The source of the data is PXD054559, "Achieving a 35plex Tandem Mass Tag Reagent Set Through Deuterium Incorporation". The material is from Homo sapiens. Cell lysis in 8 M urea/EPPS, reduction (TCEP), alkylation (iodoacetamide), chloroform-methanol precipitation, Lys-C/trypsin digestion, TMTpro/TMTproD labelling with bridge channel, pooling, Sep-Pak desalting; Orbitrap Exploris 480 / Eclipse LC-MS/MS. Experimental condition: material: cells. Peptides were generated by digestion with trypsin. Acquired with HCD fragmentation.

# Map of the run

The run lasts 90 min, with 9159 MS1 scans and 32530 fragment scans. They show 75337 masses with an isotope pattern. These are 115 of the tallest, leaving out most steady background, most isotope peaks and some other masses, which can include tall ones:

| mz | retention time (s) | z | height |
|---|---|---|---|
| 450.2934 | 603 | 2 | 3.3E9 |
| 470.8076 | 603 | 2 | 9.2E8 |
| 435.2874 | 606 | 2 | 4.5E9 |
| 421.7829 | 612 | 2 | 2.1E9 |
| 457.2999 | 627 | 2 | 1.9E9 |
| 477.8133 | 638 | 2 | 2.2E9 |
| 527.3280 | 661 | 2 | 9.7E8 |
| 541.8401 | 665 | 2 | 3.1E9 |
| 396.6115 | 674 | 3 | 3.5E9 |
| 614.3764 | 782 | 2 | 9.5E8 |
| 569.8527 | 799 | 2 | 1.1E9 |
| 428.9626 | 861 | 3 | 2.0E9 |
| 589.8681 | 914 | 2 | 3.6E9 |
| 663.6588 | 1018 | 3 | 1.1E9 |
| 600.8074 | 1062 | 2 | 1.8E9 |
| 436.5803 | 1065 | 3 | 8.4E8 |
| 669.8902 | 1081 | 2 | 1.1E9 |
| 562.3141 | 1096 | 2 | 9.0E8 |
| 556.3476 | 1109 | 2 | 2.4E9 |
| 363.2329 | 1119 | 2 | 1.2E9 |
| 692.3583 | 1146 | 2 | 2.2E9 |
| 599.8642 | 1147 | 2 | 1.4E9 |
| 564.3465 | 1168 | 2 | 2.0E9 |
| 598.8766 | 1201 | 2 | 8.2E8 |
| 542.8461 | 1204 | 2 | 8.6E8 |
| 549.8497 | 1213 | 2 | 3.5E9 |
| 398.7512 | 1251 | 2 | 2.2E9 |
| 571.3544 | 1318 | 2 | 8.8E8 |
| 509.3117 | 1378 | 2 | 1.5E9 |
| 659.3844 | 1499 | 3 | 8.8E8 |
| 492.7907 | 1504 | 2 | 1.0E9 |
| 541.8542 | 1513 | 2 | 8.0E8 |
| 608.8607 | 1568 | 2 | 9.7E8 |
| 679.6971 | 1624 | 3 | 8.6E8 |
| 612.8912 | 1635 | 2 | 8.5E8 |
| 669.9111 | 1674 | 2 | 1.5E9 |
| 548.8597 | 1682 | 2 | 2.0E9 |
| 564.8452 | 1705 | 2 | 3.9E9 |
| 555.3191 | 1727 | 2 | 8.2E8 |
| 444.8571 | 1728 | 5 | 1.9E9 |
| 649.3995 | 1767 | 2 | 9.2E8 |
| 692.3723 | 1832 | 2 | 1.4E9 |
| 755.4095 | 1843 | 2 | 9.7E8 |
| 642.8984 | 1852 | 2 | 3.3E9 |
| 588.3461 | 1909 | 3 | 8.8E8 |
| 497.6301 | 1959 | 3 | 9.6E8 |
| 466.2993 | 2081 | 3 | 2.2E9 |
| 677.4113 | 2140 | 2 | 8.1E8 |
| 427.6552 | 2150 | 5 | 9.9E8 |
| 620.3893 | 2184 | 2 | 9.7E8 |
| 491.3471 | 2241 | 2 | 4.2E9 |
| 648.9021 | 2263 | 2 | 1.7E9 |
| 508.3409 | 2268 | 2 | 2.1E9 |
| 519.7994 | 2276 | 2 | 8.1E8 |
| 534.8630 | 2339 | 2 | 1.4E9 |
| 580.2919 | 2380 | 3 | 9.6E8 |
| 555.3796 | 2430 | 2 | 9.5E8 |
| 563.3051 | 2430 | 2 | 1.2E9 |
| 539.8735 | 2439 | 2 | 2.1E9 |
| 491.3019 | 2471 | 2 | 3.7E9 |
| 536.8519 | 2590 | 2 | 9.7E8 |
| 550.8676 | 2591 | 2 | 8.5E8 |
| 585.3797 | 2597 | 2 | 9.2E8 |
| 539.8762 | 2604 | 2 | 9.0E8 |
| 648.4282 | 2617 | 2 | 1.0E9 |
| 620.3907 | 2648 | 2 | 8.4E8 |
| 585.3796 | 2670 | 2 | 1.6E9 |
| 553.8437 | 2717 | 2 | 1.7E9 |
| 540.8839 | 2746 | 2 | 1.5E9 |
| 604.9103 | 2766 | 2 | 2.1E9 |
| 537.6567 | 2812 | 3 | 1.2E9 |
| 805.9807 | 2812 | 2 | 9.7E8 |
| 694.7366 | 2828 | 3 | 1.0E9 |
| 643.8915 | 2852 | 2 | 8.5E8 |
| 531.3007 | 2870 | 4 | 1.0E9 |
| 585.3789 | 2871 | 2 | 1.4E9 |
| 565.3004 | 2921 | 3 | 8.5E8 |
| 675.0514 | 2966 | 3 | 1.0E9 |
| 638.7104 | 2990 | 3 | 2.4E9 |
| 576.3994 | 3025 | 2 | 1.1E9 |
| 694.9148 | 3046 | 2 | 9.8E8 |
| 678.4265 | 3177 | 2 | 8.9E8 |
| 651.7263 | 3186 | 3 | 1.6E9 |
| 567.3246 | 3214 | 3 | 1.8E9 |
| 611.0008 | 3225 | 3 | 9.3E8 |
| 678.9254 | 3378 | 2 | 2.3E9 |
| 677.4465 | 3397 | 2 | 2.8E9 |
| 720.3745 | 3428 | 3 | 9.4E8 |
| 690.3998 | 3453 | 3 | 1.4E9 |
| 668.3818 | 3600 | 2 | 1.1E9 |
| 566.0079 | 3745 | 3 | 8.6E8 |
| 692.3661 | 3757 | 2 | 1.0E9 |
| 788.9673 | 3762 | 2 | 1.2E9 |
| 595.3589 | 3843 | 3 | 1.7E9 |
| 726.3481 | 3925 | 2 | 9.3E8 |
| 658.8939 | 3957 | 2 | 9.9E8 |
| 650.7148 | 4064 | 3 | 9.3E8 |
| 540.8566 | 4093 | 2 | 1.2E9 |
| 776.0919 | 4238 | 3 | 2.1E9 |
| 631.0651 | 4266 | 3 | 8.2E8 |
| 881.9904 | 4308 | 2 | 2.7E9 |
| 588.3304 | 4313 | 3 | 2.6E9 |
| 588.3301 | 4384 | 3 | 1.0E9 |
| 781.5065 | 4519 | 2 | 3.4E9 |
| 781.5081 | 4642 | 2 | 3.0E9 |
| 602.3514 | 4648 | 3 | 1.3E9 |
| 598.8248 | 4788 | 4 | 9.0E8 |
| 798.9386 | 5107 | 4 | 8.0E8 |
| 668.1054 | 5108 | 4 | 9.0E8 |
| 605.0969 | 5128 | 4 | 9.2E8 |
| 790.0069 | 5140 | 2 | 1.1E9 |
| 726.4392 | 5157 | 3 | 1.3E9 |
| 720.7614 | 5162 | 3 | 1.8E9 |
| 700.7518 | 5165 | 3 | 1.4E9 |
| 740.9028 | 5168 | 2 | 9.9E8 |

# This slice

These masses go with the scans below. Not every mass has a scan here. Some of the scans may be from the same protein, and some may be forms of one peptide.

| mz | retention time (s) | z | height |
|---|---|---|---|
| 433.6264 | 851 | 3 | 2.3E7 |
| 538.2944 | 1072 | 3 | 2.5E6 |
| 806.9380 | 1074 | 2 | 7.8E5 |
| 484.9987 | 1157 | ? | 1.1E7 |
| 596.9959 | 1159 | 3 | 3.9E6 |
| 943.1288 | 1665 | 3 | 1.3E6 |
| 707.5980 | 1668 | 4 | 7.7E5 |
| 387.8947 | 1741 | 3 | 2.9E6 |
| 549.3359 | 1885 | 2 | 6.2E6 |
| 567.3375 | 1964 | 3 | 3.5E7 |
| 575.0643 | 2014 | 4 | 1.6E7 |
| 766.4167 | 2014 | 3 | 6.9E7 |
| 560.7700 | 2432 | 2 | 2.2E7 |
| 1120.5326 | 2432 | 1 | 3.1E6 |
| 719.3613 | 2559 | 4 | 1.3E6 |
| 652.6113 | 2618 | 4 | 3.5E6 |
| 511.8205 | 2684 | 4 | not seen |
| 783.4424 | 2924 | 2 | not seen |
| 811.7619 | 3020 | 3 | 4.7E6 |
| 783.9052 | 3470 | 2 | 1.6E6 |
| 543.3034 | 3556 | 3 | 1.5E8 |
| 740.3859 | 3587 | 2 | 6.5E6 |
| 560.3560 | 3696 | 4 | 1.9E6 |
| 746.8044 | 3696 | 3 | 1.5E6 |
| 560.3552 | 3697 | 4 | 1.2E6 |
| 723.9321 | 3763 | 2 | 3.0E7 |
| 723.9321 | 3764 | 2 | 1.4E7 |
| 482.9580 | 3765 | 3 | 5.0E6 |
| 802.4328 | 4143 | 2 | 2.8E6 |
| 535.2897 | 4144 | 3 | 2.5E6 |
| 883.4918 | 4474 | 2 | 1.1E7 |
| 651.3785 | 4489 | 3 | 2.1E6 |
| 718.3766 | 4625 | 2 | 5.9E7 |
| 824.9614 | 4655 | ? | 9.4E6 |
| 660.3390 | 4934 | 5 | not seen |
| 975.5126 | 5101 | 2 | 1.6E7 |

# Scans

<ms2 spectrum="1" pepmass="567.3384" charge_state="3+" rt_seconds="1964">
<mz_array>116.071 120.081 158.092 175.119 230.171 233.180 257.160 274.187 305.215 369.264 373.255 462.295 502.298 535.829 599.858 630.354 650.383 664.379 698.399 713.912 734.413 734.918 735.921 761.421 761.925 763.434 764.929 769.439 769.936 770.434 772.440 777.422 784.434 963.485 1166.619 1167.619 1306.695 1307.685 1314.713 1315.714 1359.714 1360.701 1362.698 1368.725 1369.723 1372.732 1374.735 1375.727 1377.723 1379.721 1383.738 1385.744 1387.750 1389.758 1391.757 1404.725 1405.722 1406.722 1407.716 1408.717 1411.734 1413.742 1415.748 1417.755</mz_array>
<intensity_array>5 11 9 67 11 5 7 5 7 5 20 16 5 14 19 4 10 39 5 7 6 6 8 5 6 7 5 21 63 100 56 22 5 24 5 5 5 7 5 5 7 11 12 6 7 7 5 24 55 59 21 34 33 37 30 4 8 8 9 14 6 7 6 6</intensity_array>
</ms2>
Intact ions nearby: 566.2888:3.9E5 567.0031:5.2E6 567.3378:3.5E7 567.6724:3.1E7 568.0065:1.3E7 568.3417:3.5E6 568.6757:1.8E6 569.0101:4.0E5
Peak assignments:
* 120.081 = immonium F
* 158.092 = y1-NH3
* 175.119 = y1
* 257.160 = y2-NH3
* 274.187 = y2
* 305.215 = cleaved tag
* 369.264 = b1 2+
* 373.255 = y3
* 462.295 = b3 2+
* 502.298 = y4
* 535.829 = b4 2+
* 599.858 = b5 2+
* 630.354 = y5
* 664.379 = b6 2+
* 713.912 = b7 2+
* 763.434 = b8 2+
* 777.422 = y6
* 963.485 = y8
Match: [TMTpro]-K[TMTpro]GEFQEVVR [99%]

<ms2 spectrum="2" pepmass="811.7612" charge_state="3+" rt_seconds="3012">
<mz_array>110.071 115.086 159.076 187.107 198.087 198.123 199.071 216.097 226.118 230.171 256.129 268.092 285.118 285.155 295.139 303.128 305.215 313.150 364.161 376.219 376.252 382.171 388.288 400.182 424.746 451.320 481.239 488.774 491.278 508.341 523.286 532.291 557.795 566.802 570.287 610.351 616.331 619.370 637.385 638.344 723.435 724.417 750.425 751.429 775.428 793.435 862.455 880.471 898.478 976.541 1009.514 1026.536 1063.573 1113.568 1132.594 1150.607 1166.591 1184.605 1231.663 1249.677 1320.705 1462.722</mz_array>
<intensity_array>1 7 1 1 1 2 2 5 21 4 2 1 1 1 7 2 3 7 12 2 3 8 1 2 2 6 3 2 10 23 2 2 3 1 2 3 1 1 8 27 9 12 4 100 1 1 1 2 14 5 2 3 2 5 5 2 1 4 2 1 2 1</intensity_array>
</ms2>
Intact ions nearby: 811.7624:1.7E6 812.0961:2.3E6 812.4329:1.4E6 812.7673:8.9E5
Peak assignments:
* 159.076 = int. AS
* 187.107 = int. SV
* 198.087 = int. QS-H2O
* 198.123 = int. PQ-CO
* 216.097 = int. QS
* 226.118 = int. PQ
* 285.118 = int. QSS-H2O
* 295.139 = int. PQS-H2O
* 303.128 = int. QSS
* 305.215 = cleaved tag
* 313.150 = int. PQS
* 376.252 = b1
* 400.182 = int. PQSS
* 451.320 = y1
* 491.278 = b2
* 508.341 = y2
* 570.287 = int. PQSSVA
* 610.351 = a3
* 619.370 = y3-H2O
* 637.385 = y3
* 638.344 = b3
* 723.435 = a4
* 724.417 = y4
* 751.429 = b4
* 793.435 = y5-H2O
* 880.471 = y6-H2O
* 898.478 = y6
* 976.541 = b6
* 1009.514 = y7-NH3
* 1026.536 = y7
* 1063.573 = b7
* 1113.568 = y8
* 1132.594 = b8-H2O
* 1150.607 = b8
* 1166.591 = y9-H2O
* 1184.605 = y9
* 1231.663 = b9-H2O
* 1249.677 = b9
* 1320.705 = b10
Match: [TMTpro]-ADFLPQSSVASQSSSEGK[TMTpro] [99%]

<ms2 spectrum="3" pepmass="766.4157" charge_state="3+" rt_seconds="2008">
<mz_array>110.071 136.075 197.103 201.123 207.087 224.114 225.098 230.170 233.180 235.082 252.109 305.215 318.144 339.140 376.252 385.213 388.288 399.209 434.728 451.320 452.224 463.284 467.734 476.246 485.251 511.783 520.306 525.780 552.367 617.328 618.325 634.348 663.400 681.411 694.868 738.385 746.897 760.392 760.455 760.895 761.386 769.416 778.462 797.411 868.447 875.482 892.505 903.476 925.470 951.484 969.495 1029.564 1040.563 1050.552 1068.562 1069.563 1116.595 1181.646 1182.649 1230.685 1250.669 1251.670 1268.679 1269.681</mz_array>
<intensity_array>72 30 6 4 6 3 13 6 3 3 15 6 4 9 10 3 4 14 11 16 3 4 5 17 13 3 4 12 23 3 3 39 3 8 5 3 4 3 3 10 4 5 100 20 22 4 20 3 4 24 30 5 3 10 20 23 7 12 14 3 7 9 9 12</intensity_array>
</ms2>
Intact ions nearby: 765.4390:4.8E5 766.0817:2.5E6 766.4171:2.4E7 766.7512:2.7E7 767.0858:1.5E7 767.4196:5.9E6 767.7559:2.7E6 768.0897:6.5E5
Peak assignments:
* 110.071 = immonium H
* 136.075 = immonium Y
* 197.103 = int. SH-CO
* 201.123 = int. TV
* 207.087 = int. SH-H2O
* 224.114 = int. HN-CO
* 225.098 = int. SH
* 252.109 = int. HN
* 305.215 = cleaved tag
* 339.140 = int. SHN
* 376.252 = b1
* 451.320 = y1
* 452.224 = int. ISHN
* 463.284 = b2
* 520.306 = b3
* 552.367 = y2
* 634.348 = b4
* 663.400 = y3-H2O
* 681.411 = y3
* 760.392 = b12 2+
* 760.455 = y4-H2O
* 769.416 = a5
* 778.462 = y4
* 797.411 = b5
* 868.447 = b6
* 875.482 = y5-NH3
* 892.505 = y5
* 951.484 = b7-H2O
* 969.495 = b7
* 1029.564 = y6
* 1040.563 = a8
* 1050.552 = b8-H2O
* 1068.562 = b8
* 1069.563 = b8 isotope
* 1116.595 = y7
* 1181.646 = b9
* 1182.649 = b9 isotope
* 1250.669 = b10-H2O
* 1251.670 = b10-H2O isotope
* 1268.679 = b10
* 1269.681 = b10 isotope
Match: [TMTpro]-ASGNYATVISHNPETK[TMTpro] [99%]

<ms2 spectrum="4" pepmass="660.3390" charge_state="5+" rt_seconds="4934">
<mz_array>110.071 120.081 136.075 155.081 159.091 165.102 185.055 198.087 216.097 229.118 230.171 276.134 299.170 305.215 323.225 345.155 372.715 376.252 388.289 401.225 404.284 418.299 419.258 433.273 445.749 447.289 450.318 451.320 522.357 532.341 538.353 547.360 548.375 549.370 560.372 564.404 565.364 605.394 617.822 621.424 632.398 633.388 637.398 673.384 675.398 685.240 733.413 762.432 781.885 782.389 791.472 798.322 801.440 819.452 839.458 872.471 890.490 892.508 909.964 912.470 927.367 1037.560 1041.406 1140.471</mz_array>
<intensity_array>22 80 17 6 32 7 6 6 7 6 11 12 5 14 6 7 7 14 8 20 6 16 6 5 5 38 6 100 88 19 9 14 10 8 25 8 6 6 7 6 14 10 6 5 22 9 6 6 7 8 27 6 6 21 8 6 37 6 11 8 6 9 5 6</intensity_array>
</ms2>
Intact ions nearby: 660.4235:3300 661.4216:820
Peak assignments:
* 110.071 = immonium H
* 120.081 = immonium F
* 159.091 = immonium W
* 198.087 = int. QS-H2O
* 216.097 = int. QS
* 229.118 = int. LD
* 276.134 = int. FQ
* 305.215 = cleaved tag
* 376.252 = b1
* 447.289 = b2
* 451.320 = y1
* 522.357 = y2
* 560.372 = b3
* 621.424 = y3
* 675.398 = b4
* 762.432 = b5
* 801.440 = b6-H2O
* 819.452 = b6
* 872.471 = b7-H2O
* 890.490 = b7
* 1037.560 = b8
Match: [TMTpro]-AALDSGAFQSVWVSTDHDEIENVAK[TMTpro] [90%]

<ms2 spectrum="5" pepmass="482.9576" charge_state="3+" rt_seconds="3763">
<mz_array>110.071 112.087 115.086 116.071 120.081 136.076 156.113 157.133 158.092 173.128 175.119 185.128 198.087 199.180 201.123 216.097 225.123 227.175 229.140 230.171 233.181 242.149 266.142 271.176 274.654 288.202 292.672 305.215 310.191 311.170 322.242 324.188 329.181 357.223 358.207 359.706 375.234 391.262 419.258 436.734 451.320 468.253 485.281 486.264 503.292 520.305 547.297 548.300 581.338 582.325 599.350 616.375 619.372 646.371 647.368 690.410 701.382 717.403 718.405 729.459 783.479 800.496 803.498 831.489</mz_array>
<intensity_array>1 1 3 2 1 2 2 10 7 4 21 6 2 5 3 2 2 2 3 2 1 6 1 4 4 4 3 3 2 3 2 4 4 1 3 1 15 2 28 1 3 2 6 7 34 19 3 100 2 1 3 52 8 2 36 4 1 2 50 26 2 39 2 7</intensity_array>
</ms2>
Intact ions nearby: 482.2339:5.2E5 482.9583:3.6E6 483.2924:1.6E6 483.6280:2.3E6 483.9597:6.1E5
Peak assignments:
* 112.087 = immonium R-NH3
* 157.133 = int. AI-CO
* 158.092 = y1-NH3
* 173.128 = int. SL-CO
* 175.119 = y1
* 185.128 = int. AI
* 198.087 = int. QS-H2O
* 199.180 = int. IL-CO
* 201.123 = int. SL
* 216.097 = int. QS
* 227.175 = int. IL
* 242.149 = int. LQ
* 271.176 = y2-NH3
* 288.202 = y2
* 305.215 = cleaved tag
* 311.170 = int. LQS-H2O
* 329.181 = int. LQS
* 357.223 = y3-H2O
* 358.207 = y3-NH3
* 375.234 = y3
* 391.262 = a1
* 419.258 = b1
* 485.281 = y4-H2O
* 486.264 = y4-NH3
* 503.292 = y4
* 520.305 = a2
* 548.300 = b2
* 599.350 = y5-NH3
* 616.375 = y5
* 619.372 = a3
* 647.368 = b3
* 690.410 = a4
* 701.382 = b4-NH3
* 718.405 = b4
* 729.459 = y6
* 800.496 = y7
* 803.498 = a5
* 831.489 = b5
Match: [TMTpro]-NEVAILQSLR [99%]

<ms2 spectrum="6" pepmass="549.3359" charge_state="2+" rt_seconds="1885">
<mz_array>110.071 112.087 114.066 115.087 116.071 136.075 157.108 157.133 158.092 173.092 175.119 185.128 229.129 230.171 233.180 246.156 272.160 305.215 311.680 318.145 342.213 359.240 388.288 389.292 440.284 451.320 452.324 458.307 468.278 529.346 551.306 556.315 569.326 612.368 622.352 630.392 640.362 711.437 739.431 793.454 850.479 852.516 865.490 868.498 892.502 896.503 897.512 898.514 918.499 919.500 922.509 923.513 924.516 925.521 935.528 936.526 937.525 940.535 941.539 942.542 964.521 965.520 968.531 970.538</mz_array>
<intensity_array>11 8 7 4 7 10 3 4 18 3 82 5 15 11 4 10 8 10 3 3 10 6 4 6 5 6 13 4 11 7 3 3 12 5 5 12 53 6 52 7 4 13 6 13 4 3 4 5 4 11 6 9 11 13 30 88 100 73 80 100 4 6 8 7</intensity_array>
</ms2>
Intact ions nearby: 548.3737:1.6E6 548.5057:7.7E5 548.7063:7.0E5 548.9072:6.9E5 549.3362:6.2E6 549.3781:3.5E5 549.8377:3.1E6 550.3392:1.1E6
Peak assignments:
* 112.087 = immonium R-NH3
* 136.075 = immonium Y
* 157.108 = y1-H2O
* 158.092 = y1-NH3
* 175.119 = y1
* 229.129 = y2-NH3
* 246.156 = y2
* 272.160 = int. TAV
* 305.215 = cleaved tag
* 342.213 = y3-NH3
* 359.240 = y3
* 440.284 = a1
* 458.307 = y4
* 468.278 = b1
* 529.346 = y5
* 569.326 = b2
* 612.368 = a3
* 622.352 = b3-H2O
* 630.392 = y6
* 640.362 = b3
* 711.437 = a4
* 739.431 = b4
* 852.516 = b5
Match: [TMTpro]-YTAVLAR [99%]

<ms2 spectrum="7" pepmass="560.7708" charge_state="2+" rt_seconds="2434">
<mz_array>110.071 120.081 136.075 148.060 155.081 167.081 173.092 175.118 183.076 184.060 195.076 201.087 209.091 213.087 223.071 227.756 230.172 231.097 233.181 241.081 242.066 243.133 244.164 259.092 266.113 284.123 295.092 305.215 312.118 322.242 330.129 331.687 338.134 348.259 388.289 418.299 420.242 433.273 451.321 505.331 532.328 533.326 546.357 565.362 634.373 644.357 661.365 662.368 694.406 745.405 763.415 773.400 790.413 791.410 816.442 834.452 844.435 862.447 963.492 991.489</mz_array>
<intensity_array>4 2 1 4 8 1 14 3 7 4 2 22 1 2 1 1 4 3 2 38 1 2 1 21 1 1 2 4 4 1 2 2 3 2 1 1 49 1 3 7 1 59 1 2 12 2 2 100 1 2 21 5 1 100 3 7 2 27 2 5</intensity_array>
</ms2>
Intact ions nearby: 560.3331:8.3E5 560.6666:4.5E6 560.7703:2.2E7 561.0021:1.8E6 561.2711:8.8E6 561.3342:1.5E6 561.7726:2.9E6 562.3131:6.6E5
Peak assignments:
* 173.092 = a2
* 175.118 = y1
* 183.076 = b2-H2O
* 201.087 = b2
* 231.097 = int. EE-CO
* 241.081 = int. EE-H2O
* 259.092 = int. EE
* 312.118 = b3-H2O
* 330.129 = b3
* 331.687 = y5 2+
* 662.368 = y5
* 773.400 = y6-H2O
* 791.410 = y6
* 991.489 = y8
Match: [Acetyl]-SAEEM[Oxidation]VQIR [90%]

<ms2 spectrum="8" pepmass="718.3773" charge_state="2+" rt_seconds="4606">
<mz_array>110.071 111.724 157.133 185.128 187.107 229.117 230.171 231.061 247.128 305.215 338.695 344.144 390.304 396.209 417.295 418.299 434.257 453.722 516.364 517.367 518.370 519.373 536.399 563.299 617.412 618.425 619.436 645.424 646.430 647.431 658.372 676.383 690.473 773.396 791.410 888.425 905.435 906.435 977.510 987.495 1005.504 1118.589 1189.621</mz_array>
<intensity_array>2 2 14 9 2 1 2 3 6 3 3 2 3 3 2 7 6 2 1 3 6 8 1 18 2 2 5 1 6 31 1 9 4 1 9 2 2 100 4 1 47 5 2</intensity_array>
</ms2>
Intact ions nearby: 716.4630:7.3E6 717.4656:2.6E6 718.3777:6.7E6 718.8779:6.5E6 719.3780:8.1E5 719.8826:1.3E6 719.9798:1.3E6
Peak assignments:
* 157.133 = int. IA-CO
* 185.128 = int. IA
* 229.117 = y2-H2O
* 231.061 = int. DD
* 247.128 = y2
* 305.215 = cleaved tag
* 344.144 = int. LDD
* 434.257 = b1
* 563.299 = b2
* 658.372 = b3-H2O
* 676.383 = b3
* 773.396 = b4-H2O
* 791.410 = b4
* 888.425 = b5-H2O
* 906.435 = b5
* 977.510 = a6
* 987.495 = b6-H2O
* 1005.504 = b6
* 1118.589 = b7
* 1189.621 = b8
Match: [TMTpro]-EELDDVIALD [99%]

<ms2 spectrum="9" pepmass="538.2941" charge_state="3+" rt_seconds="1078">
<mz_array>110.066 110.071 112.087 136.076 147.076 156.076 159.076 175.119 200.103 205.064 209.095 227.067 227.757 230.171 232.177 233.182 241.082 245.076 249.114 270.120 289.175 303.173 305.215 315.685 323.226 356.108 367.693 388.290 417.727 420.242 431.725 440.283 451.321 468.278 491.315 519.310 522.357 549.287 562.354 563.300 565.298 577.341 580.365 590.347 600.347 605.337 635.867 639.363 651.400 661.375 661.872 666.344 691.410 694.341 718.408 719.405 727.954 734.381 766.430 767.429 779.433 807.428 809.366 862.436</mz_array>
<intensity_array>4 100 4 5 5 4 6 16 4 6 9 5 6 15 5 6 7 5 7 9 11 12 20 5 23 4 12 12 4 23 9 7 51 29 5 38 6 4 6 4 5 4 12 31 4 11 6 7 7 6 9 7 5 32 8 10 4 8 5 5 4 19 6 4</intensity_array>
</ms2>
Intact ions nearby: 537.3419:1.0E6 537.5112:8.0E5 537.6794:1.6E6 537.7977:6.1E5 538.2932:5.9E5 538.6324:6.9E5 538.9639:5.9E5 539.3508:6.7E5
Peak assignments:
* 305.215 = cleaved tag
* 420.242 = b1
* 451.321 = y1
* 491.315 = a2
* 519.310 = b2
* 562.354 = a3
* 580.365 = y2
* 590.347 = b3
* 651.400 = y3
* 718.408 = b4
* 766.430 = y4
Match: [TMTpro]-DVAQEDAEK[TMTpro] [99%]

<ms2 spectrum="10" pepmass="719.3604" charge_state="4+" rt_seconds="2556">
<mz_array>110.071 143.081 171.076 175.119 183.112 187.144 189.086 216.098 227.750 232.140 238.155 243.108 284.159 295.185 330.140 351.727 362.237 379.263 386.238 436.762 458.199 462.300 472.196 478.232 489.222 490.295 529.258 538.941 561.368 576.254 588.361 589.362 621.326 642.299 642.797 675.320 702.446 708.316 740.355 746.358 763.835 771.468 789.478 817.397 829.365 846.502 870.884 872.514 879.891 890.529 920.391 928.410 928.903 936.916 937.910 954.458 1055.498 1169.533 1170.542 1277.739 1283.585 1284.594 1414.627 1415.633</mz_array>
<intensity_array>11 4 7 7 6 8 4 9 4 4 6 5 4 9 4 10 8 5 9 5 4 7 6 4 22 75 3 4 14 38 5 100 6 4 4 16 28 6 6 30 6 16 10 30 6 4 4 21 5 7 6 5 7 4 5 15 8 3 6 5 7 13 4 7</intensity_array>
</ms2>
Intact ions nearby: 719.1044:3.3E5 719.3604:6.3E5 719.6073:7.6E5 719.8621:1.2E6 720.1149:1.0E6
Peak assignments:
* 110.071 = immonium H
* 143.081 = int. AA
* 171.076 = int. ST-H2O
* 175.119 = y1
* 189.086 = int. ST
* 216.098 = int. NT
* 232.140 = y2
* 243.108 = int. NQ
* 284.159 = int. VSP
* 330.140 = int. NTN
* 362.237 = b1
* 458.199 = int. NTNQ
* 462.300 = a2
* 472.196 = y4-NH3
* 489.222 = y4
* 490.295 = b2
* 561.368 = a3
* 576.254 = y5
* 589.362 = b3
* 642.299 = y12 2+
* 642.797 = y12 2+ isotope
* 675.320 = y6
* 702.446 = b4
* 746.358 = y7
* 771.468 = b5-H2O
* 789.478 = b5
* 817.397 = y8
* 870.884 = y16-NH3 2+
* 872.514 = b6-H2O
* 890.529 = b6
* 954.458 = y9
* 1055.498 = y10
* 1169.533 = y11
* 1283.585 = y12
* 1414.627 = y13
* 1415.633 = y13 isotope
Match: [TMTpro]-GQVLSTINTNQMNNTHAAVSPC[Carbamidomethyl]GR [99%]

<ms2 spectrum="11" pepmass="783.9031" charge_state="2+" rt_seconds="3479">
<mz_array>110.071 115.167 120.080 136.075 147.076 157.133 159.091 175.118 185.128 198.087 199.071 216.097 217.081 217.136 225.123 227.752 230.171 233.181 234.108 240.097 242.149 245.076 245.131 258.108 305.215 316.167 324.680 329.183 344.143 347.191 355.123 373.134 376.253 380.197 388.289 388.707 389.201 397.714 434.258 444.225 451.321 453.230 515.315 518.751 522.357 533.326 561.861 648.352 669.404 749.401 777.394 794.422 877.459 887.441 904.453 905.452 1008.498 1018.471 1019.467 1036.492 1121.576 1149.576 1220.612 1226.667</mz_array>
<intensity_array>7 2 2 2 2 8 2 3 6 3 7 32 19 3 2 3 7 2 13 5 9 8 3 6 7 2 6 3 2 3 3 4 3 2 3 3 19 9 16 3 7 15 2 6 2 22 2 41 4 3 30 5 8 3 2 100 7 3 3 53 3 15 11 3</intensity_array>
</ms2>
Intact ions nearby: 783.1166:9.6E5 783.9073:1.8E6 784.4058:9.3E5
Peak assignments:
* 157.133 = int. LA-CO
* 185.128 = int. LA
* 216.097 = y2-H2O
* 217.081 = y2-NH3
* 217.136 = int. ML-CO
* 234.108 = y2
* 240.097 = int. EQ-H2O
* 242.149 = int. IQ
* 245.076 = int. DE
* 245.131 = int. ML
* 258.108 = int. EQ
* 305.215 = cleaved tag
* 316.167 = int. MLA
* 329.183 = y3-H2O
* 344.143 = int. VDE
* 347.191 = y3
* 355.123 = int. DEQ-H2O
* 373.134 = int. DEQ
* 434.258 = b1
* 444.225 = int. QMLA
* 515.315 = b2-H2O
* 533.326 = b2
* 648.352 = b3
* 749.401 = a4
* 777.394 = b4
* 877.459 = a5
* 887.441 = b5-H2O
* 905.452 = b5
* 1008.498 = a6
* 1019.467 = b6-NH3
* 1036.492 = b6
* 1121.576 = a7
* 1149.576 = b7
* 1220.612 = b8
Match: [TMTpro]-EVDEQMLAIQS [99%]

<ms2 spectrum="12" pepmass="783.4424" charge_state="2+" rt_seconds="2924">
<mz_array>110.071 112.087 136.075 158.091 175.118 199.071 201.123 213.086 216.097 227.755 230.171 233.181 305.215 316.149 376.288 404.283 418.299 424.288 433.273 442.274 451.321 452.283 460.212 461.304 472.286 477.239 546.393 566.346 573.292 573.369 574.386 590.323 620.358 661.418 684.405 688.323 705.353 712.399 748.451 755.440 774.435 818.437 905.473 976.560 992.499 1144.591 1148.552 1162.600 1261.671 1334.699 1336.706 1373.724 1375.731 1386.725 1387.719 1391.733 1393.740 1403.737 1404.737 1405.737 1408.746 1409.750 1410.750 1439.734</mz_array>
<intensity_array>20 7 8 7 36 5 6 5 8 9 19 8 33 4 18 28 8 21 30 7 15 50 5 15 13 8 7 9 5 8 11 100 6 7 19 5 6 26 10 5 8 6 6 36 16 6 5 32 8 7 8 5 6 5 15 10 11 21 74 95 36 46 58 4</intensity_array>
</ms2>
Peak assignments:
* 112.087 = immonium R-NH3
* 158.091 = y1-NH3
* 175.118 = y1
* 305.215 = cleaved tag
* 316.149 = int. SID
* 376.288 = a1
* 404.283 = b1
* 460.212 = y4-NH3
* 461.304 = b2
* 477.239 = y4
* 546.393 = a3
* 573.292 = y5-NH3
* 574.386 = b3
* 590.323 = y5
* 661.418 = b4
* 688.323 = y6-NH3
* 705.353 = y6
* 748.451 = b5
* 774.435 = p-H2O 2+
* 818.437 = y7
* 905.473 = y8
* 976.560 = b7
* 992.499 = y9
* 1144.591 = y11-H2O
* 1162.600 = y11
Match: [TMTpro]-VGISSIDISQSR [99%]

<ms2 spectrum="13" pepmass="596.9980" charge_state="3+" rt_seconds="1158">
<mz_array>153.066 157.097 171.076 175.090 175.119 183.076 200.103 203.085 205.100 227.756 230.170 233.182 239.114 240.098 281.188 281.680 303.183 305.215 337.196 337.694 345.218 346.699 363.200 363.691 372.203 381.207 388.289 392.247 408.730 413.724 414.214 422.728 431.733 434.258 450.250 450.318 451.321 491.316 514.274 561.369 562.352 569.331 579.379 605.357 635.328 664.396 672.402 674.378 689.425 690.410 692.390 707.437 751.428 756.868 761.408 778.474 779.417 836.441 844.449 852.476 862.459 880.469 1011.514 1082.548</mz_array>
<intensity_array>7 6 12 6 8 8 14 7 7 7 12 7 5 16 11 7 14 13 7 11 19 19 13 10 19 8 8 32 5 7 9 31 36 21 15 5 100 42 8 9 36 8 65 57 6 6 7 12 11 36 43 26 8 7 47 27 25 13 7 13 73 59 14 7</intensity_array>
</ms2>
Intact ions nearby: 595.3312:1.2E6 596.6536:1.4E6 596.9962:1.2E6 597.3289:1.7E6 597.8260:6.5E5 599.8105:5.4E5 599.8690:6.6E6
Peak assignments:
* 175.090 = int. MA-CO
* 200.103 = int. AQ
* 203.085 = int. MA
* 281.680 = y2-NH3 2+
* 305.215 = cleaved tag
* 392.247 = b1
* 451.321 = y1
* 491.316 = b2
* 561.369 = y2-H2O
* 562.352 = y2-NH3
* 579.379 = y2
* 605.357 = b3
* 664.396 = a4
* 674.378 = b4-H2O
* 689.425 = y3-H2O
* 690.410 = y3-NH3
* 692.390 = b4
* 707.437 = y3
* 751.428 = a5
* 761.408 = b5-H2O
* 778.474 = y4
* 779.417 = b5
* 852.476 = a6
* 862.459 = b6-H2O
* 880.469 = b6
* 1011.514 = b7
* 1082.548 = b8
Match: [TMTpro]-SVNSSTMAQQK[TMTpro] [99%]

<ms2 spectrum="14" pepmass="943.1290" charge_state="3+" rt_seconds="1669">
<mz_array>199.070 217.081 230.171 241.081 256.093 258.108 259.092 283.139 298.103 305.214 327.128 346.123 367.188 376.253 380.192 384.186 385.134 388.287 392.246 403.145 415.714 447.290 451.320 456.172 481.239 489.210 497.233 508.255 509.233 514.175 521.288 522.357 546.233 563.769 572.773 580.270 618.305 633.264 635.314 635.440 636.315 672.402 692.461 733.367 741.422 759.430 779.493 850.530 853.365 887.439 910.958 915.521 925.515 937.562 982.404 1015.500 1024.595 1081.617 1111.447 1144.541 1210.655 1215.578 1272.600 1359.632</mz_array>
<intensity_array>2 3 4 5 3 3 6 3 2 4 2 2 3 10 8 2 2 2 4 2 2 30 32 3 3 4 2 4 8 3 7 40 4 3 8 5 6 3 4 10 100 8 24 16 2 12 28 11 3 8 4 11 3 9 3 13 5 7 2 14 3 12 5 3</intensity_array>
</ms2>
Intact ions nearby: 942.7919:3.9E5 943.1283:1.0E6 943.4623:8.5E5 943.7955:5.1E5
Peak assignments:
* 199.070 = int. SE-H2O
* 217.081 = int. SE
* 241.081 = int. EE-H2O
* 258.108 = int. QE
* 259.092 = int. EE
* 283.139 = int. PGQ
* 305.214 = cleaved tag
* 346.123 = int. SEE
* 380.192 = int. PPGQ
* 392.246 = b1
* 403.145 = int. GSEE
* 451.320 = y1
* 509.233 = int. PPGQE
* 521.288 = b2
* 522.357 = y2
* 580.270 = int. PPGQEA
* 618.305 = b3-H2O
* 635.440 = y3
* 636.315 = b3
* 692.461 = y4
* 733.367 = b4
* 779.493 = y5
* 850.530 = y6
* 887.439 = b6
* 937.562 = y7
* 1015.500 = b7
* 1024.595 = y8
* 1081.617 = y9
* 1144.541 = b8
* 1210.655 = y10
* 1215.578 = b9
* 1272.600 = b10
* 1359.632 = b11
Match: [TMTpro]-SEDPPGQEAGSEEEGSSASGLAK[TMTpro] [99%]

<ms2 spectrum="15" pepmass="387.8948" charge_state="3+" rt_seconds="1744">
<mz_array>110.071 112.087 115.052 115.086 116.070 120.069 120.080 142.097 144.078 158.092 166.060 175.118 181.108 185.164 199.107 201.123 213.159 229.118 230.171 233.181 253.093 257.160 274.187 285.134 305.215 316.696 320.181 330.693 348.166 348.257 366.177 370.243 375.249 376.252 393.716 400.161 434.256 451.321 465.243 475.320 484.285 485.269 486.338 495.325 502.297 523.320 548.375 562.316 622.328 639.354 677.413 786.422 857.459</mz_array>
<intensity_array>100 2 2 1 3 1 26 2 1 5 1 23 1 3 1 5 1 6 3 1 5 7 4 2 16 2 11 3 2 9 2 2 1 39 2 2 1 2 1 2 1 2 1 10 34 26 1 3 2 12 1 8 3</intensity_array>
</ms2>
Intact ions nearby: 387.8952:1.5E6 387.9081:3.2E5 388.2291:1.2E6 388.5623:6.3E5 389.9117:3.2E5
Peak assignments:
* 110.071 = immonium H
* 112.087 = immonium R-NH3
* 120.080 = immonium F
* 158.092 = y1-NH3
* 175.118 = y1
* 185.164 = int. LV-CO
* 201.123 = int. DL-CO
* 213.159 = int. LV
* 229.118 = int. DL
* 253.093 = int. HD
* 257.160 = y2-NH3
* 274.187 = y2
* 285.134 = int. FH
* 305.215 = cleaved tag
* 320.181 = y5 2+
* 330.693 = b3 2+
* 348.257 = a1
* 366.177 = int. HDL
* 370.243 = y3-NH3
* 376.252 = b1
* 393.716 = y6 2+
* 400.161 = int. FHD
* 465.243 = int. HDLV
* 484.285 = y4-H2O
* 485.269 = y4-NH3
* 495.325 = a2
* 502.297 = y4
* 523.320 = b2
* 622.328 = y5-NH3
* 639.354 = y5
* 786.422 = y6
Match: [TMTpro]-AFHDLVR [95%]

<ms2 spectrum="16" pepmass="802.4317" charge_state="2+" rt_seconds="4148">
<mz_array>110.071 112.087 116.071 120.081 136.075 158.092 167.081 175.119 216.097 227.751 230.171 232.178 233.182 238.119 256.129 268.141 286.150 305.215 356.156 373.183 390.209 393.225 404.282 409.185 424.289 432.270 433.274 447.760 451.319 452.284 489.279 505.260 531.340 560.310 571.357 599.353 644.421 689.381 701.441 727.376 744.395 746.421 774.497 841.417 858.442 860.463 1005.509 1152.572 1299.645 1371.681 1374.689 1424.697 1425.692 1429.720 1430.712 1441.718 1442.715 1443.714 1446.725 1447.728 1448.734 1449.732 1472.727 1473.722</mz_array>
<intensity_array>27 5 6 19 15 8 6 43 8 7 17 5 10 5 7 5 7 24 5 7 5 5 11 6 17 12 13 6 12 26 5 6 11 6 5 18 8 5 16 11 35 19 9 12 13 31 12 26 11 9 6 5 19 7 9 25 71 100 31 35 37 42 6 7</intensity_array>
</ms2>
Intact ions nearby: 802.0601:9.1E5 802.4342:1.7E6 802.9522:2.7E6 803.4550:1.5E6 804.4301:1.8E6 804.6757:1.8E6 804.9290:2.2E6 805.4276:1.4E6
Peak assignments:
* 112.087 = immonium R-NH3
* 120.081 = immonium F
* 158.092 = y1-NH3
* 175.119 = y1
* 238.119 = int. PSA-H2O
* 256.129 = int. PSA
* 286.150 = y2-NH3
* 305.215 = cleaved tag
* 373.183 = y3-NH3
* 390.209 = y3
* 409.185 = int. FFN
* 424.289 = a1
* 452.284 = b1
* 489.279 = y4
* 560.310 = y5
* 571.357 = a2
* 599.353 = b2
* 727.376 = y7-NH3
* 744.395 = y7
* 746.421 = b3
* 841.417 = y8-NH3
* 858.442 = y8
* 860.463 = b4
* 1005.509 = y9
* 1152.572 = y10
* 1429.720 = b10
* 1430.712 = b10 isotope
Match: [TMTpro]-FFFNPSAVSQR [99%]

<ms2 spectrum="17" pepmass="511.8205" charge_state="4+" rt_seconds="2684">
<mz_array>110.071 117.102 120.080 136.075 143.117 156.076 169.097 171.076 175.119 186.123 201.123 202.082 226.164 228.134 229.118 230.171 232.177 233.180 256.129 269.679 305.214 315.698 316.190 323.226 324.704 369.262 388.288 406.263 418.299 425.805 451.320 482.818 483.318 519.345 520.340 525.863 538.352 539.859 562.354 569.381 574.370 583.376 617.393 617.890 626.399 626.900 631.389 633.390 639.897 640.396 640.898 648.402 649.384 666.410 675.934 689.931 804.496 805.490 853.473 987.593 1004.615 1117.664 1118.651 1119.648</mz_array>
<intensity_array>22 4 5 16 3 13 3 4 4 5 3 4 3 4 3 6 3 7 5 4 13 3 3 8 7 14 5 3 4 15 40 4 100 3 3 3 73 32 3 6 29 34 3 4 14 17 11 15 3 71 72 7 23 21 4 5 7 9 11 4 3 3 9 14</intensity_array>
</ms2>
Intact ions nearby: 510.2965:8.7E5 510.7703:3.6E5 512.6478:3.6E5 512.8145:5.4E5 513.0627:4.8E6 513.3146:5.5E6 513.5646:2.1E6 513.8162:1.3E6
Peak assignments:
* 201.123 = int. LS
* 202.082 = int. SN
* 226.164 = y1 2+
* 228.134 = int. VQ
* 229.118 = int. LD
* 269.679 = y2 2+
* 305.214 = cleaved tag
* 324.704 = y3-H2O 2+
* 369.262 = b1 2+
* 425.805 = b2 2+
* 451.320 = y1
* 483.318 = b3 2+
* 520.340 = y2-H2O
* 538.352 = y2
* 539.859 = b4 2+
* 574.370 = b5-H2O 2+
* 583.376 = b5 2+
* 631.389 = b6-H2O 2+
* 640.396 = b6 2+
* 640.898 = b6 2+ isotope
* 648.402 = y3-H2O
* 649.384 = y3-NH3
* 666.410 = y3
* 689.931 = b7 2+
Match: [TMTpro]-K[TMTpro]LDLSNVQSK[TMTpro] [99%]

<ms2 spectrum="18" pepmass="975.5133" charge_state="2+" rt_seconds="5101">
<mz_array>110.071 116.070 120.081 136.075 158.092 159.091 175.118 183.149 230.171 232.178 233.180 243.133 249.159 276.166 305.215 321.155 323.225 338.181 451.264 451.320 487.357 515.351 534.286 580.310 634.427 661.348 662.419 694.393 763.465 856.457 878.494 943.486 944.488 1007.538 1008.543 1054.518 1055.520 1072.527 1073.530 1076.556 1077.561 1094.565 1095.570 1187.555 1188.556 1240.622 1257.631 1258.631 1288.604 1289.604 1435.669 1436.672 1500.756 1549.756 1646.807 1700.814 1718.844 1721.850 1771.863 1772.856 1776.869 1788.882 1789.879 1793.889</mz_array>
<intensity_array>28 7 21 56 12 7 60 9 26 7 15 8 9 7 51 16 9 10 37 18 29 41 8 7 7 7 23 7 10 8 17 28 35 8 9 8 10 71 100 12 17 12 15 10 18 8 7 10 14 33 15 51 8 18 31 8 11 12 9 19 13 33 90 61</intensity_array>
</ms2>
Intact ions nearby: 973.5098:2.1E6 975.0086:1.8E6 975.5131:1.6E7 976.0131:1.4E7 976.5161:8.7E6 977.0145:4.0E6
Peak assignments:
* 120.081 = immonium F
* 136.075 = immonium Y
* 158.092 = y1-NH3
* 175.118 = y1
* 305.215 = cleaved tag
* 321.155 = y2-NH3
* 338.181 = y2
* 451.264 = y3
* 487.357 = a2
* 515.351 = b2
* 580.310 = y4
* 634.427 = a3
* 662.419 = b3
* 763.465 = b4
* 856.457 = y6
* 878.494 = b5
* 943.486 = y7
* 1007.538 = b6
* 1008.543 = b6 isotope
* 1054.518 = y8-H2O
* 1055.520 = y8-H2O isotope
* 1072.527 = y8
* 1076.556 = b7-H2O
* 1094.565 = b7
* 1095.570 = b7 isotope
* 1187.555 = y9
* 1257.631 = b8
* 1258.631 = b8 isotope
* 1288.604 = y10
* 1435.669 = y11
Match: [TMTpro]-PIFTDESYLELYR [99%]

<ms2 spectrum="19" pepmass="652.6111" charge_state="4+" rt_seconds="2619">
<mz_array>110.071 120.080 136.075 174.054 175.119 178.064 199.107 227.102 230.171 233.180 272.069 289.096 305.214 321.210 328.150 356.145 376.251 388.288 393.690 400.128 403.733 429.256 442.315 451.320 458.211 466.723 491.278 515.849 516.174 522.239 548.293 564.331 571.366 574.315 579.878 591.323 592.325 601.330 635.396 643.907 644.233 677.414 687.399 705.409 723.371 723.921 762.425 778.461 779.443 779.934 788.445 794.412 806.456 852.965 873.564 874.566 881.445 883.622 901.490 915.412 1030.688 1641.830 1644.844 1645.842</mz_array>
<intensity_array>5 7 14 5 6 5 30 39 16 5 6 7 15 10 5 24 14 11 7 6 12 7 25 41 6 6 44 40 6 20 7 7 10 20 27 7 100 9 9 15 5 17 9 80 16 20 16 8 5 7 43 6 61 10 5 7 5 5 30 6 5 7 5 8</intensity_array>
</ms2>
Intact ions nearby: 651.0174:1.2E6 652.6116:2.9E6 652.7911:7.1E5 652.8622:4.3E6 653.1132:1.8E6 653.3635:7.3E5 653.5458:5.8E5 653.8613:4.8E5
Peak assignments:
* 120.080 = immonium F
* 199.107 = int. TP
* 227.102 = int. PE
* 289.096 = int. C[Carbamidomethyl]Q
* 305.214 = cleaved tag
* 328.150 = int. TPE
* 356.145 = int. PEE
* 376.251 = b1
* 442.315 = y2 2+
* 451.320 = y1
* 491.278 = b2
* 515.849 = y3 2+
* 516.174 = int. PEEC[Carbamidomethyl]
* 564.331 = a3
* 571.366 = y4-NH3 2+
* 574.315 = b3-H2O
* 579.878 = y4 2+
* 592.325 = b3
* 601.330 = y9 3+
* 635.396 = y5-NH3 2+
* 643.907 = y5 2+
* 644.233 = int. PEEC[Carbamidomethyl]Q
* 677.414 = a4
* 687.399 = b4-H2O
* 705.409 = b4
* 723.921 = y6 2+
* 778.461 = a5
* 779.443 = y7-H2O 2+
* 779.934 = y7-NH3 2+
* 788.445 = y7 2+
* 806.456 = b5
* 852.965 = y8 2+
* 883.622 = y2
* 901.490 = y9 2+
* 1030.688 = y3
Match: [TMTpro]-ADTLTPEEC[Carbamidomethyl]QQFK[TMTpro]K[TMTpro] [99%]

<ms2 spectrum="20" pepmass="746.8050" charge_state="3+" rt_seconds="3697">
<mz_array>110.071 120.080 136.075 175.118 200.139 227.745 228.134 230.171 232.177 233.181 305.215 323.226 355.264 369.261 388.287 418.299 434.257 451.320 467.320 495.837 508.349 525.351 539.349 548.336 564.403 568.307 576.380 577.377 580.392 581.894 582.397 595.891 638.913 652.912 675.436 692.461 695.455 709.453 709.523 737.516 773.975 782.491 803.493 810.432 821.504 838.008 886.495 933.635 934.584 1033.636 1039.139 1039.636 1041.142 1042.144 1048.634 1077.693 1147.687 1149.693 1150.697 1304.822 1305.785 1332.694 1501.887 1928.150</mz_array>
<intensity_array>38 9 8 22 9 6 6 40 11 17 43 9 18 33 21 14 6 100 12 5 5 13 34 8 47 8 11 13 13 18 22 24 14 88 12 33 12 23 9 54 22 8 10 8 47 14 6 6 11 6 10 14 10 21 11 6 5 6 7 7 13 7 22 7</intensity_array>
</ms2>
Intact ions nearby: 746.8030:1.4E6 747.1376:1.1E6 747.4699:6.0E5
Peak assignments:
* 200.139 = int. LN-CO
* 228.134 = int. LN
* 305.215 = cleaved tag
* 369.261 = b1 2+
* 451.320 = y1
* 467.320 = b3 2+
* 495.837 = b4 2+
* 539.349 = b5 2+
* 564.403 = y2
* 568.307 = int. PVGSLN
* 595.891 = b6 2+
* 652.912 = b7 2+
* 675.436 = y3-NH3
* 692.461 = y3
* 709.453 = b8 2+
* 709.523 = a1
* 737.516 = b1
* 773.975 = b9 2+
* 803.493 = y4-H2O
* 821.504 = y4
* 838.008 = b10 2+
* 933.635 = b3
* 934.584 = y5
* 1048.634 = y6
* 1077.693 = b5
* 1304.822 = b7
* 1501.887 = y11
Match: [TMTpro]-K[TMTpro]PVGSLNIEQLK[TMTpro] [99%]

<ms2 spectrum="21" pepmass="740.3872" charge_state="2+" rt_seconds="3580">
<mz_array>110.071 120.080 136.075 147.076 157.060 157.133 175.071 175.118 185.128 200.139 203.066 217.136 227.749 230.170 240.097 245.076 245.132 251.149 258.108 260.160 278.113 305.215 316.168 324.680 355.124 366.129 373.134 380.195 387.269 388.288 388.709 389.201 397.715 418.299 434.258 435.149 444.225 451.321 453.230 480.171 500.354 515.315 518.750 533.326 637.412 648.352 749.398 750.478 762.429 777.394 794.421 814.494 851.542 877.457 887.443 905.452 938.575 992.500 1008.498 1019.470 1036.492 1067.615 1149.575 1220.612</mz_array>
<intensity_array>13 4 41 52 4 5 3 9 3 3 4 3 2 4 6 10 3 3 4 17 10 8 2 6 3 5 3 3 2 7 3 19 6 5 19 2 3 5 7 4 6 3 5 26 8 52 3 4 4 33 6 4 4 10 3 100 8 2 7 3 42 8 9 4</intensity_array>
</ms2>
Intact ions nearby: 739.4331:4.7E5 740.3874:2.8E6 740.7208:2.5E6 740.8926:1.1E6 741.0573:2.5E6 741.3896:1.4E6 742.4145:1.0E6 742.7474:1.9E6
Relative to scan 11, the neutral mass is about 87.03 Da lighter. Shared peaks include that scan's b1, b2, b3, b4, b5, b6, b7 and b8. Moved by the same mass: scan 11's y2 to 147.076 (y1 here), y3 to 260.160 (y2 here).
Peak assignments:
* 147.076 = y1
* 157.133 = int. LA-CO
* 185.128 = int. LA
* 217.136 = int. ML-CO
* 240.097 = int. EQ-H2O
* 245.076 = int. DE
* 245.132 = int. ML
* 258.108 = int. EQ
* 260.160 = y2
* 305.215 = cleaved tag
* 316.168 = int. MLA
* 355.124 = int. DEQ-H2O
* 373.134 = int. DEQ
* 434.258 = b1
* 444.225 = int. QMLA
* 515.315 = b2-H2O
* 533.326 = b2
* 648.352 = b3
* 749.398 = a4
* 777.394 = b4
* 877.457 = a5
* 887.443 = b5-H2O
* 905.452 = b5
* 1008.498 = a6
* 1019.470 = b6-NH3
* 1036.492 = b6
* 1149.575 = b7
* 1220.612 = b8
Match: [TMTpro]-EVDEQMLAIQ [99%]

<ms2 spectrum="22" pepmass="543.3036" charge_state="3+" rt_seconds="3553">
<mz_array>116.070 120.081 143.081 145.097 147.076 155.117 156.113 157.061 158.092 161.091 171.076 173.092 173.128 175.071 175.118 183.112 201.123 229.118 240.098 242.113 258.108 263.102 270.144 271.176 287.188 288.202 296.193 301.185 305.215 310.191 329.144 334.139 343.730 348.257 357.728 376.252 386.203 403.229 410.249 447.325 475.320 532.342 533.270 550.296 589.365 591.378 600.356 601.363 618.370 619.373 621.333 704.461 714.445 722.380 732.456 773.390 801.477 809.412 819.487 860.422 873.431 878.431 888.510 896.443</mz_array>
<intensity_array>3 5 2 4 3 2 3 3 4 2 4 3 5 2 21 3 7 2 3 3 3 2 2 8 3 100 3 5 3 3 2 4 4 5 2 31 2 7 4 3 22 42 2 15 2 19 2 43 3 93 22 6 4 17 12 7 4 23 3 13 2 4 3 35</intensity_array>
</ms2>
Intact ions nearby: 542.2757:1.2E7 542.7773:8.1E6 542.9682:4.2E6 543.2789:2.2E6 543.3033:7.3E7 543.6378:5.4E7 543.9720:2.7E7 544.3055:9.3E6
Peak assignments:
* 120.081 = immonium F
* 145.097 = int. TA-CO
* 147.076 = int. SS-CO
* 157.061 = int. SS-H2O
* 158.092 = y1-NH3
* 173.092 = int. TA
* 173.128 = int. SI-CO
* 175.071 = int. SS
* 175.118 = y1
* 183.112 = int. SI-H2O
* 201.123 = int. SI
* 229.118 = int. DI
* 263.102 = int. FD
* 271.176 = y2-NH3
* 288.202 = y2
* 305.215 = cleaved tag
* 334.139 = int. AFD
* 348.257 = a1
* 376.252 = b1
* 386.203 = y3-NH3
* 403.229 = y3
* 447.325 = a2
* 475.320 = b2
* 532.342 = b3
* 533.270 = y4-NH3
* 550.296 = y4
* 591.378 = a4
* 601.363 = b4-H2O
* 619.373 = b4
* 621.333 = y5
* 704.461 = a5
* 714.445 = b5-H2O
* 722.380 = y6
* 732.456 = b5
* 801.477 = b6-H2O
* 809.412 = y7
* 819.487 = b6
* 878.431 = y8-H2O
* 888.510 = b7-H2O
* 896.443 = y8
Match: [TMTpro]-AVGSISSTAFDIR [99%]

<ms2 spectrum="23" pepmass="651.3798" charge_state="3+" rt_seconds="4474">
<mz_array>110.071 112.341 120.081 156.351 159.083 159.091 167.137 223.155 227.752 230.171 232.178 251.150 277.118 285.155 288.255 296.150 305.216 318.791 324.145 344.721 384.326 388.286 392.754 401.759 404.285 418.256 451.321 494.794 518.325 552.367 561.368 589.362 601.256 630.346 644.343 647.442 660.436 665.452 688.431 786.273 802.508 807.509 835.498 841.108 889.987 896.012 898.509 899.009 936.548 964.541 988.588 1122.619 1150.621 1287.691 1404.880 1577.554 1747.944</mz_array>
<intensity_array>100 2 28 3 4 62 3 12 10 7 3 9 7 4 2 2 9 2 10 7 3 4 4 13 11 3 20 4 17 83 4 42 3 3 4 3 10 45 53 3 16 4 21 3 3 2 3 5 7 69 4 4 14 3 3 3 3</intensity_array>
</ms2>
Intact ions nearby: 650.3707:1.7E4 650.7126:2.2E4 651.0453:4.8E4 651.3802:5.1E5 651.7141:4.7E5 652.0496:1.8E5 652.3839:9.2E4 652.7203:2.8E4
Peak assignments:
* 110.071 = immonium H
* 120.081 = immonium F
* 159.091 = immonium W
* 223.155 = int. HI-CO
* 251.150 = int. HI
* 277.118 = int. FE
* 285.155 = int. NAV
* 296.150 = int. WH-CO
* 305.216 = cleaved tag
* 324.145 = int. WH
* 392.754 = y4-H2O 2+
* 401.759 = y4 2+
* 404.285 = b1
* 451.321 = y1
* 494.794 = y5 2+
* 518.325 = b2
* 552.367 = y2
* 561.368 = a3
* 589.362 = b3
* 644.343 = b8 2+
* 647.442 = y3-H2O
* 660.436 = a4
* 665.452 = y3
* 688.431 = b4
* 802.508 = y4
* 807.509 = a5
* 835.498 = b5
* 936.548 = a6
* 964.541 = b6
* 988.588 = y5
* 1122.619 = a7
* 1150.621 = b7
* 1287.691 = b8
Match: [TMTpro]-VNAVFEWHITK[TMTpro] [99%]

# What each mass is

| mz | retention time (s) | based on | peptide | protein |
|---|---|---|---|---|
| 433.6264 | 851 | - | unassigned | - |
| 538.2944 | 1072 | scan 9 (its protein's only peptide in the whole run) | [TMTpro]-DVAQEDAEK[TMTpro] | RALGAPA2 (rests on one peptide) |
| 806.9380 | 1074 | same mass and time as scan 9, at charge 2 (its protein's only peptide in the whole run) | [TMTpro]-DVAQEDAEK[TMTpro] | RALGAPA2 (rests on one peptide) |
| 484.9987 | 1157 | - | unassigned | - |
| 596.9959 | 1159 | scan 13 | [TMTpro]-SVNSSTMAQQK[TMTpro] | a variant or close relative of SEPTIN7 |
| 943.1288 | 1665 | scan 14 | [TMTpro]-SEDPPGQEAGSEEEGSSASGLAK[TMTpro] | CLUH |
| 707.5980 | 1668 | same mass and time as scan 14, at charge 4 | [TMTpro]-SEDPPGQEAGSEEEGSSASGLAK[TMTpro] | CLUH |
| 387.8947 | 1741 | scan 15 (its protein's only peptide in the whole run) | [TMTpro]-AFHDLVR | MRAS (rests on one peptide) |
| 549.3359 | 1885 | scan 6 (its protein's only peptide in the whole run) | [TMTpro]-YTAVLAR | TADA3 (rests on one peptide) |
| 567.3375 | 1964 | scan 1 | [TMTpro]-K[TMTpro]GEFQEVVR | TBL2 |
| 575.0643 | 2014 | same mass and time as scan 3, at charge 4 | [TMTpro]-ASGNYATVISHNPETK[TMTpro] | RPL8 |
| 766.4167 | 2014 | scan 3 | [TMTpro]-ASGNYATVISHNPETK[TMTpro] | RPL8 |
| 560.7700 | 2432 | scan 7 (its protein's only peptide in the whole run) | [Acetyl]-SAEEM[Oxidation]VQIR | KLHL42 (rests on one peptide) |
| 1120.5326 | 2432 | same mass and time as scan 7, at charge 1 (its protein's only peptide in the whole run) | [Acetyl]-SAEEM[Oxidation]VQIR | KLHL42 (rests on one peptide) |
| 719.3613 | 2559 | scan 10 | [TMTpro]-GQVLSTINTNQMNNTHAAVSPC[Carbamidomethyl]GR | TBL2 |
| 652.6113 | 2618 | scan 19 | [TMTpro]-ADTLTPEEC[Carbamidomethyl]QQFK[TMTpro]K[TMTpro] | SEPTIN7 |
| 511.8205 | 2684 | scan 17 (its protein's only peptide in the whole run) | [TMTpro]-K[TMTpro]LDLSNVQSK[TMTpro] | MAPT (rests on one peptide) |
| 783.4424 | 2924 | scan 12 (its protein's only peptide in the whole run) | [TMTpro]-VGISSIDISQSR | PRR11 (rests on one peptide) |
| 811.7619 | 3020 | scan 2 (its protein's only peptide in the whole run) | [TMTpro]-ADFLPQSSVASQSSSEGK[TMTpro] | PJA1 (rests on one peptide) |
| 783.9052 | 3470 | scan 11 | [TMTpro]-EVDEQMLAIQS | TUBB3 (or a close relative) |
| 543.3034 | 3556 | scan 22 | [TMTpro]-AVGSISSTAFDIR | CLUH |
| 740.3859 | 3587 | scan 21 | [TMTpro]-EVDEQMLAIQ | TUBB3 (or a close relative) |
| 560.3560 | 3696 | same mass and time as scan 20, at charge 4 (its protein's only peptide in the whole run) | [TMTpro]-K[TMTpro]PVGSLNIEQLK[TMTpro] | CKAP2L (rests on one peptide) |
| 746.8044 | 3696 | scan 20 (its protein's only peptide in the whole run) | [TMTpro]-K[TMTpro]PVGSLNIEQLK[TMTpro] | CKAP2L (rests on one peptide) |
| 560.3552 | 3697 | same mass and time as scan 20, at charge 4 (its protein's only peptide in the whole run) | [TMTpro]-K[TMTpro]PVGSLNIEQLK[TMTpro] | CKAP2L (rests on one peptide) |
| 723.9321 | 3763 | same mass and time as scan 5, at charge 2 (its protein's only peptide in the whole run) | [TMTpro]-NEVAILQSLR | PRKD2 (rests on one peptide) |
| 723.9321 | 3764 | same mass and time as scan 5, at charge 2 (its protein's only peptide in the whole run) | [TMTpro]-NEVAILQSLR | PRKD2 (rests on one peptide) |
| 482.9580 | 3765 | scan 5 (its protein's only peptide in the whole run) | [TMTpro]-NEVAILQSLR | PRKD2 (rests on one peptide) |
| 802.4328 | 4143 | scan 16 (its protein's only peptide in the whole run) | [TMTpro]-FFFNPSAVSQR | PLEKHG3 (rests on one peptide) |
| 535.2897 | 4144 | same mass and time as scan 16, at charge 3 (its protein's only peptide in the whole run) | [TMTpro]-FFFNPSAVSQR | PLEKHG3 (rests on one peptide) |
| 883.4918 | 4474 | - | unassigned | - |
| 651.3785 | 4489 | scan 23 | [TMTpro]-VNAVFEWHITK[TMTpro] | HSD17B4 |
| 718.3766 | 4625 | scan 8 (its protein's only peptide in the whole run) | [TMTpro]-EELDDVIALD | UBA2 (rests on one peptide) |
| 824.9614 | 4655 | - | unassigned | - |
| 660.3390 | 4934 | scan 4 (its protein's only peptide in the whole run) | [TMTpro]-AALDSGAFQSVWVSTDHDEIENVAK[TMTpro] | CMAS (rests on one peptide) |
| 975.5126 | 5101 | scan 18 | [TMTpro]-PIFTDESYLELYR | EXOSC10 |

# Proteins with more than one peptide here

- Scans 1 and 10: 2 peptides of Transducin beta-like protein 2 (TBL2, Q9Y4P3). These scans cover residues 219-242 and 263-271 of its 447 residues.
- Scans 11 and 21: 2 peptides of Tubulin beta-3 chain (TUBB3, Q13509). These scans cover residues 325-335 of its 450 residues. Each could also come from a close relative.
- Scans 13 and 19: 2 peptides of Septin-7 (SEPTIN7, Q16181) or of its close relatives.
- Scans 14 and 22: 2 peptides of Clustered mitochondria protein homolog (CLUH, O75153). These scans cover residues 654-676 and 704-716 of its 1309 residues.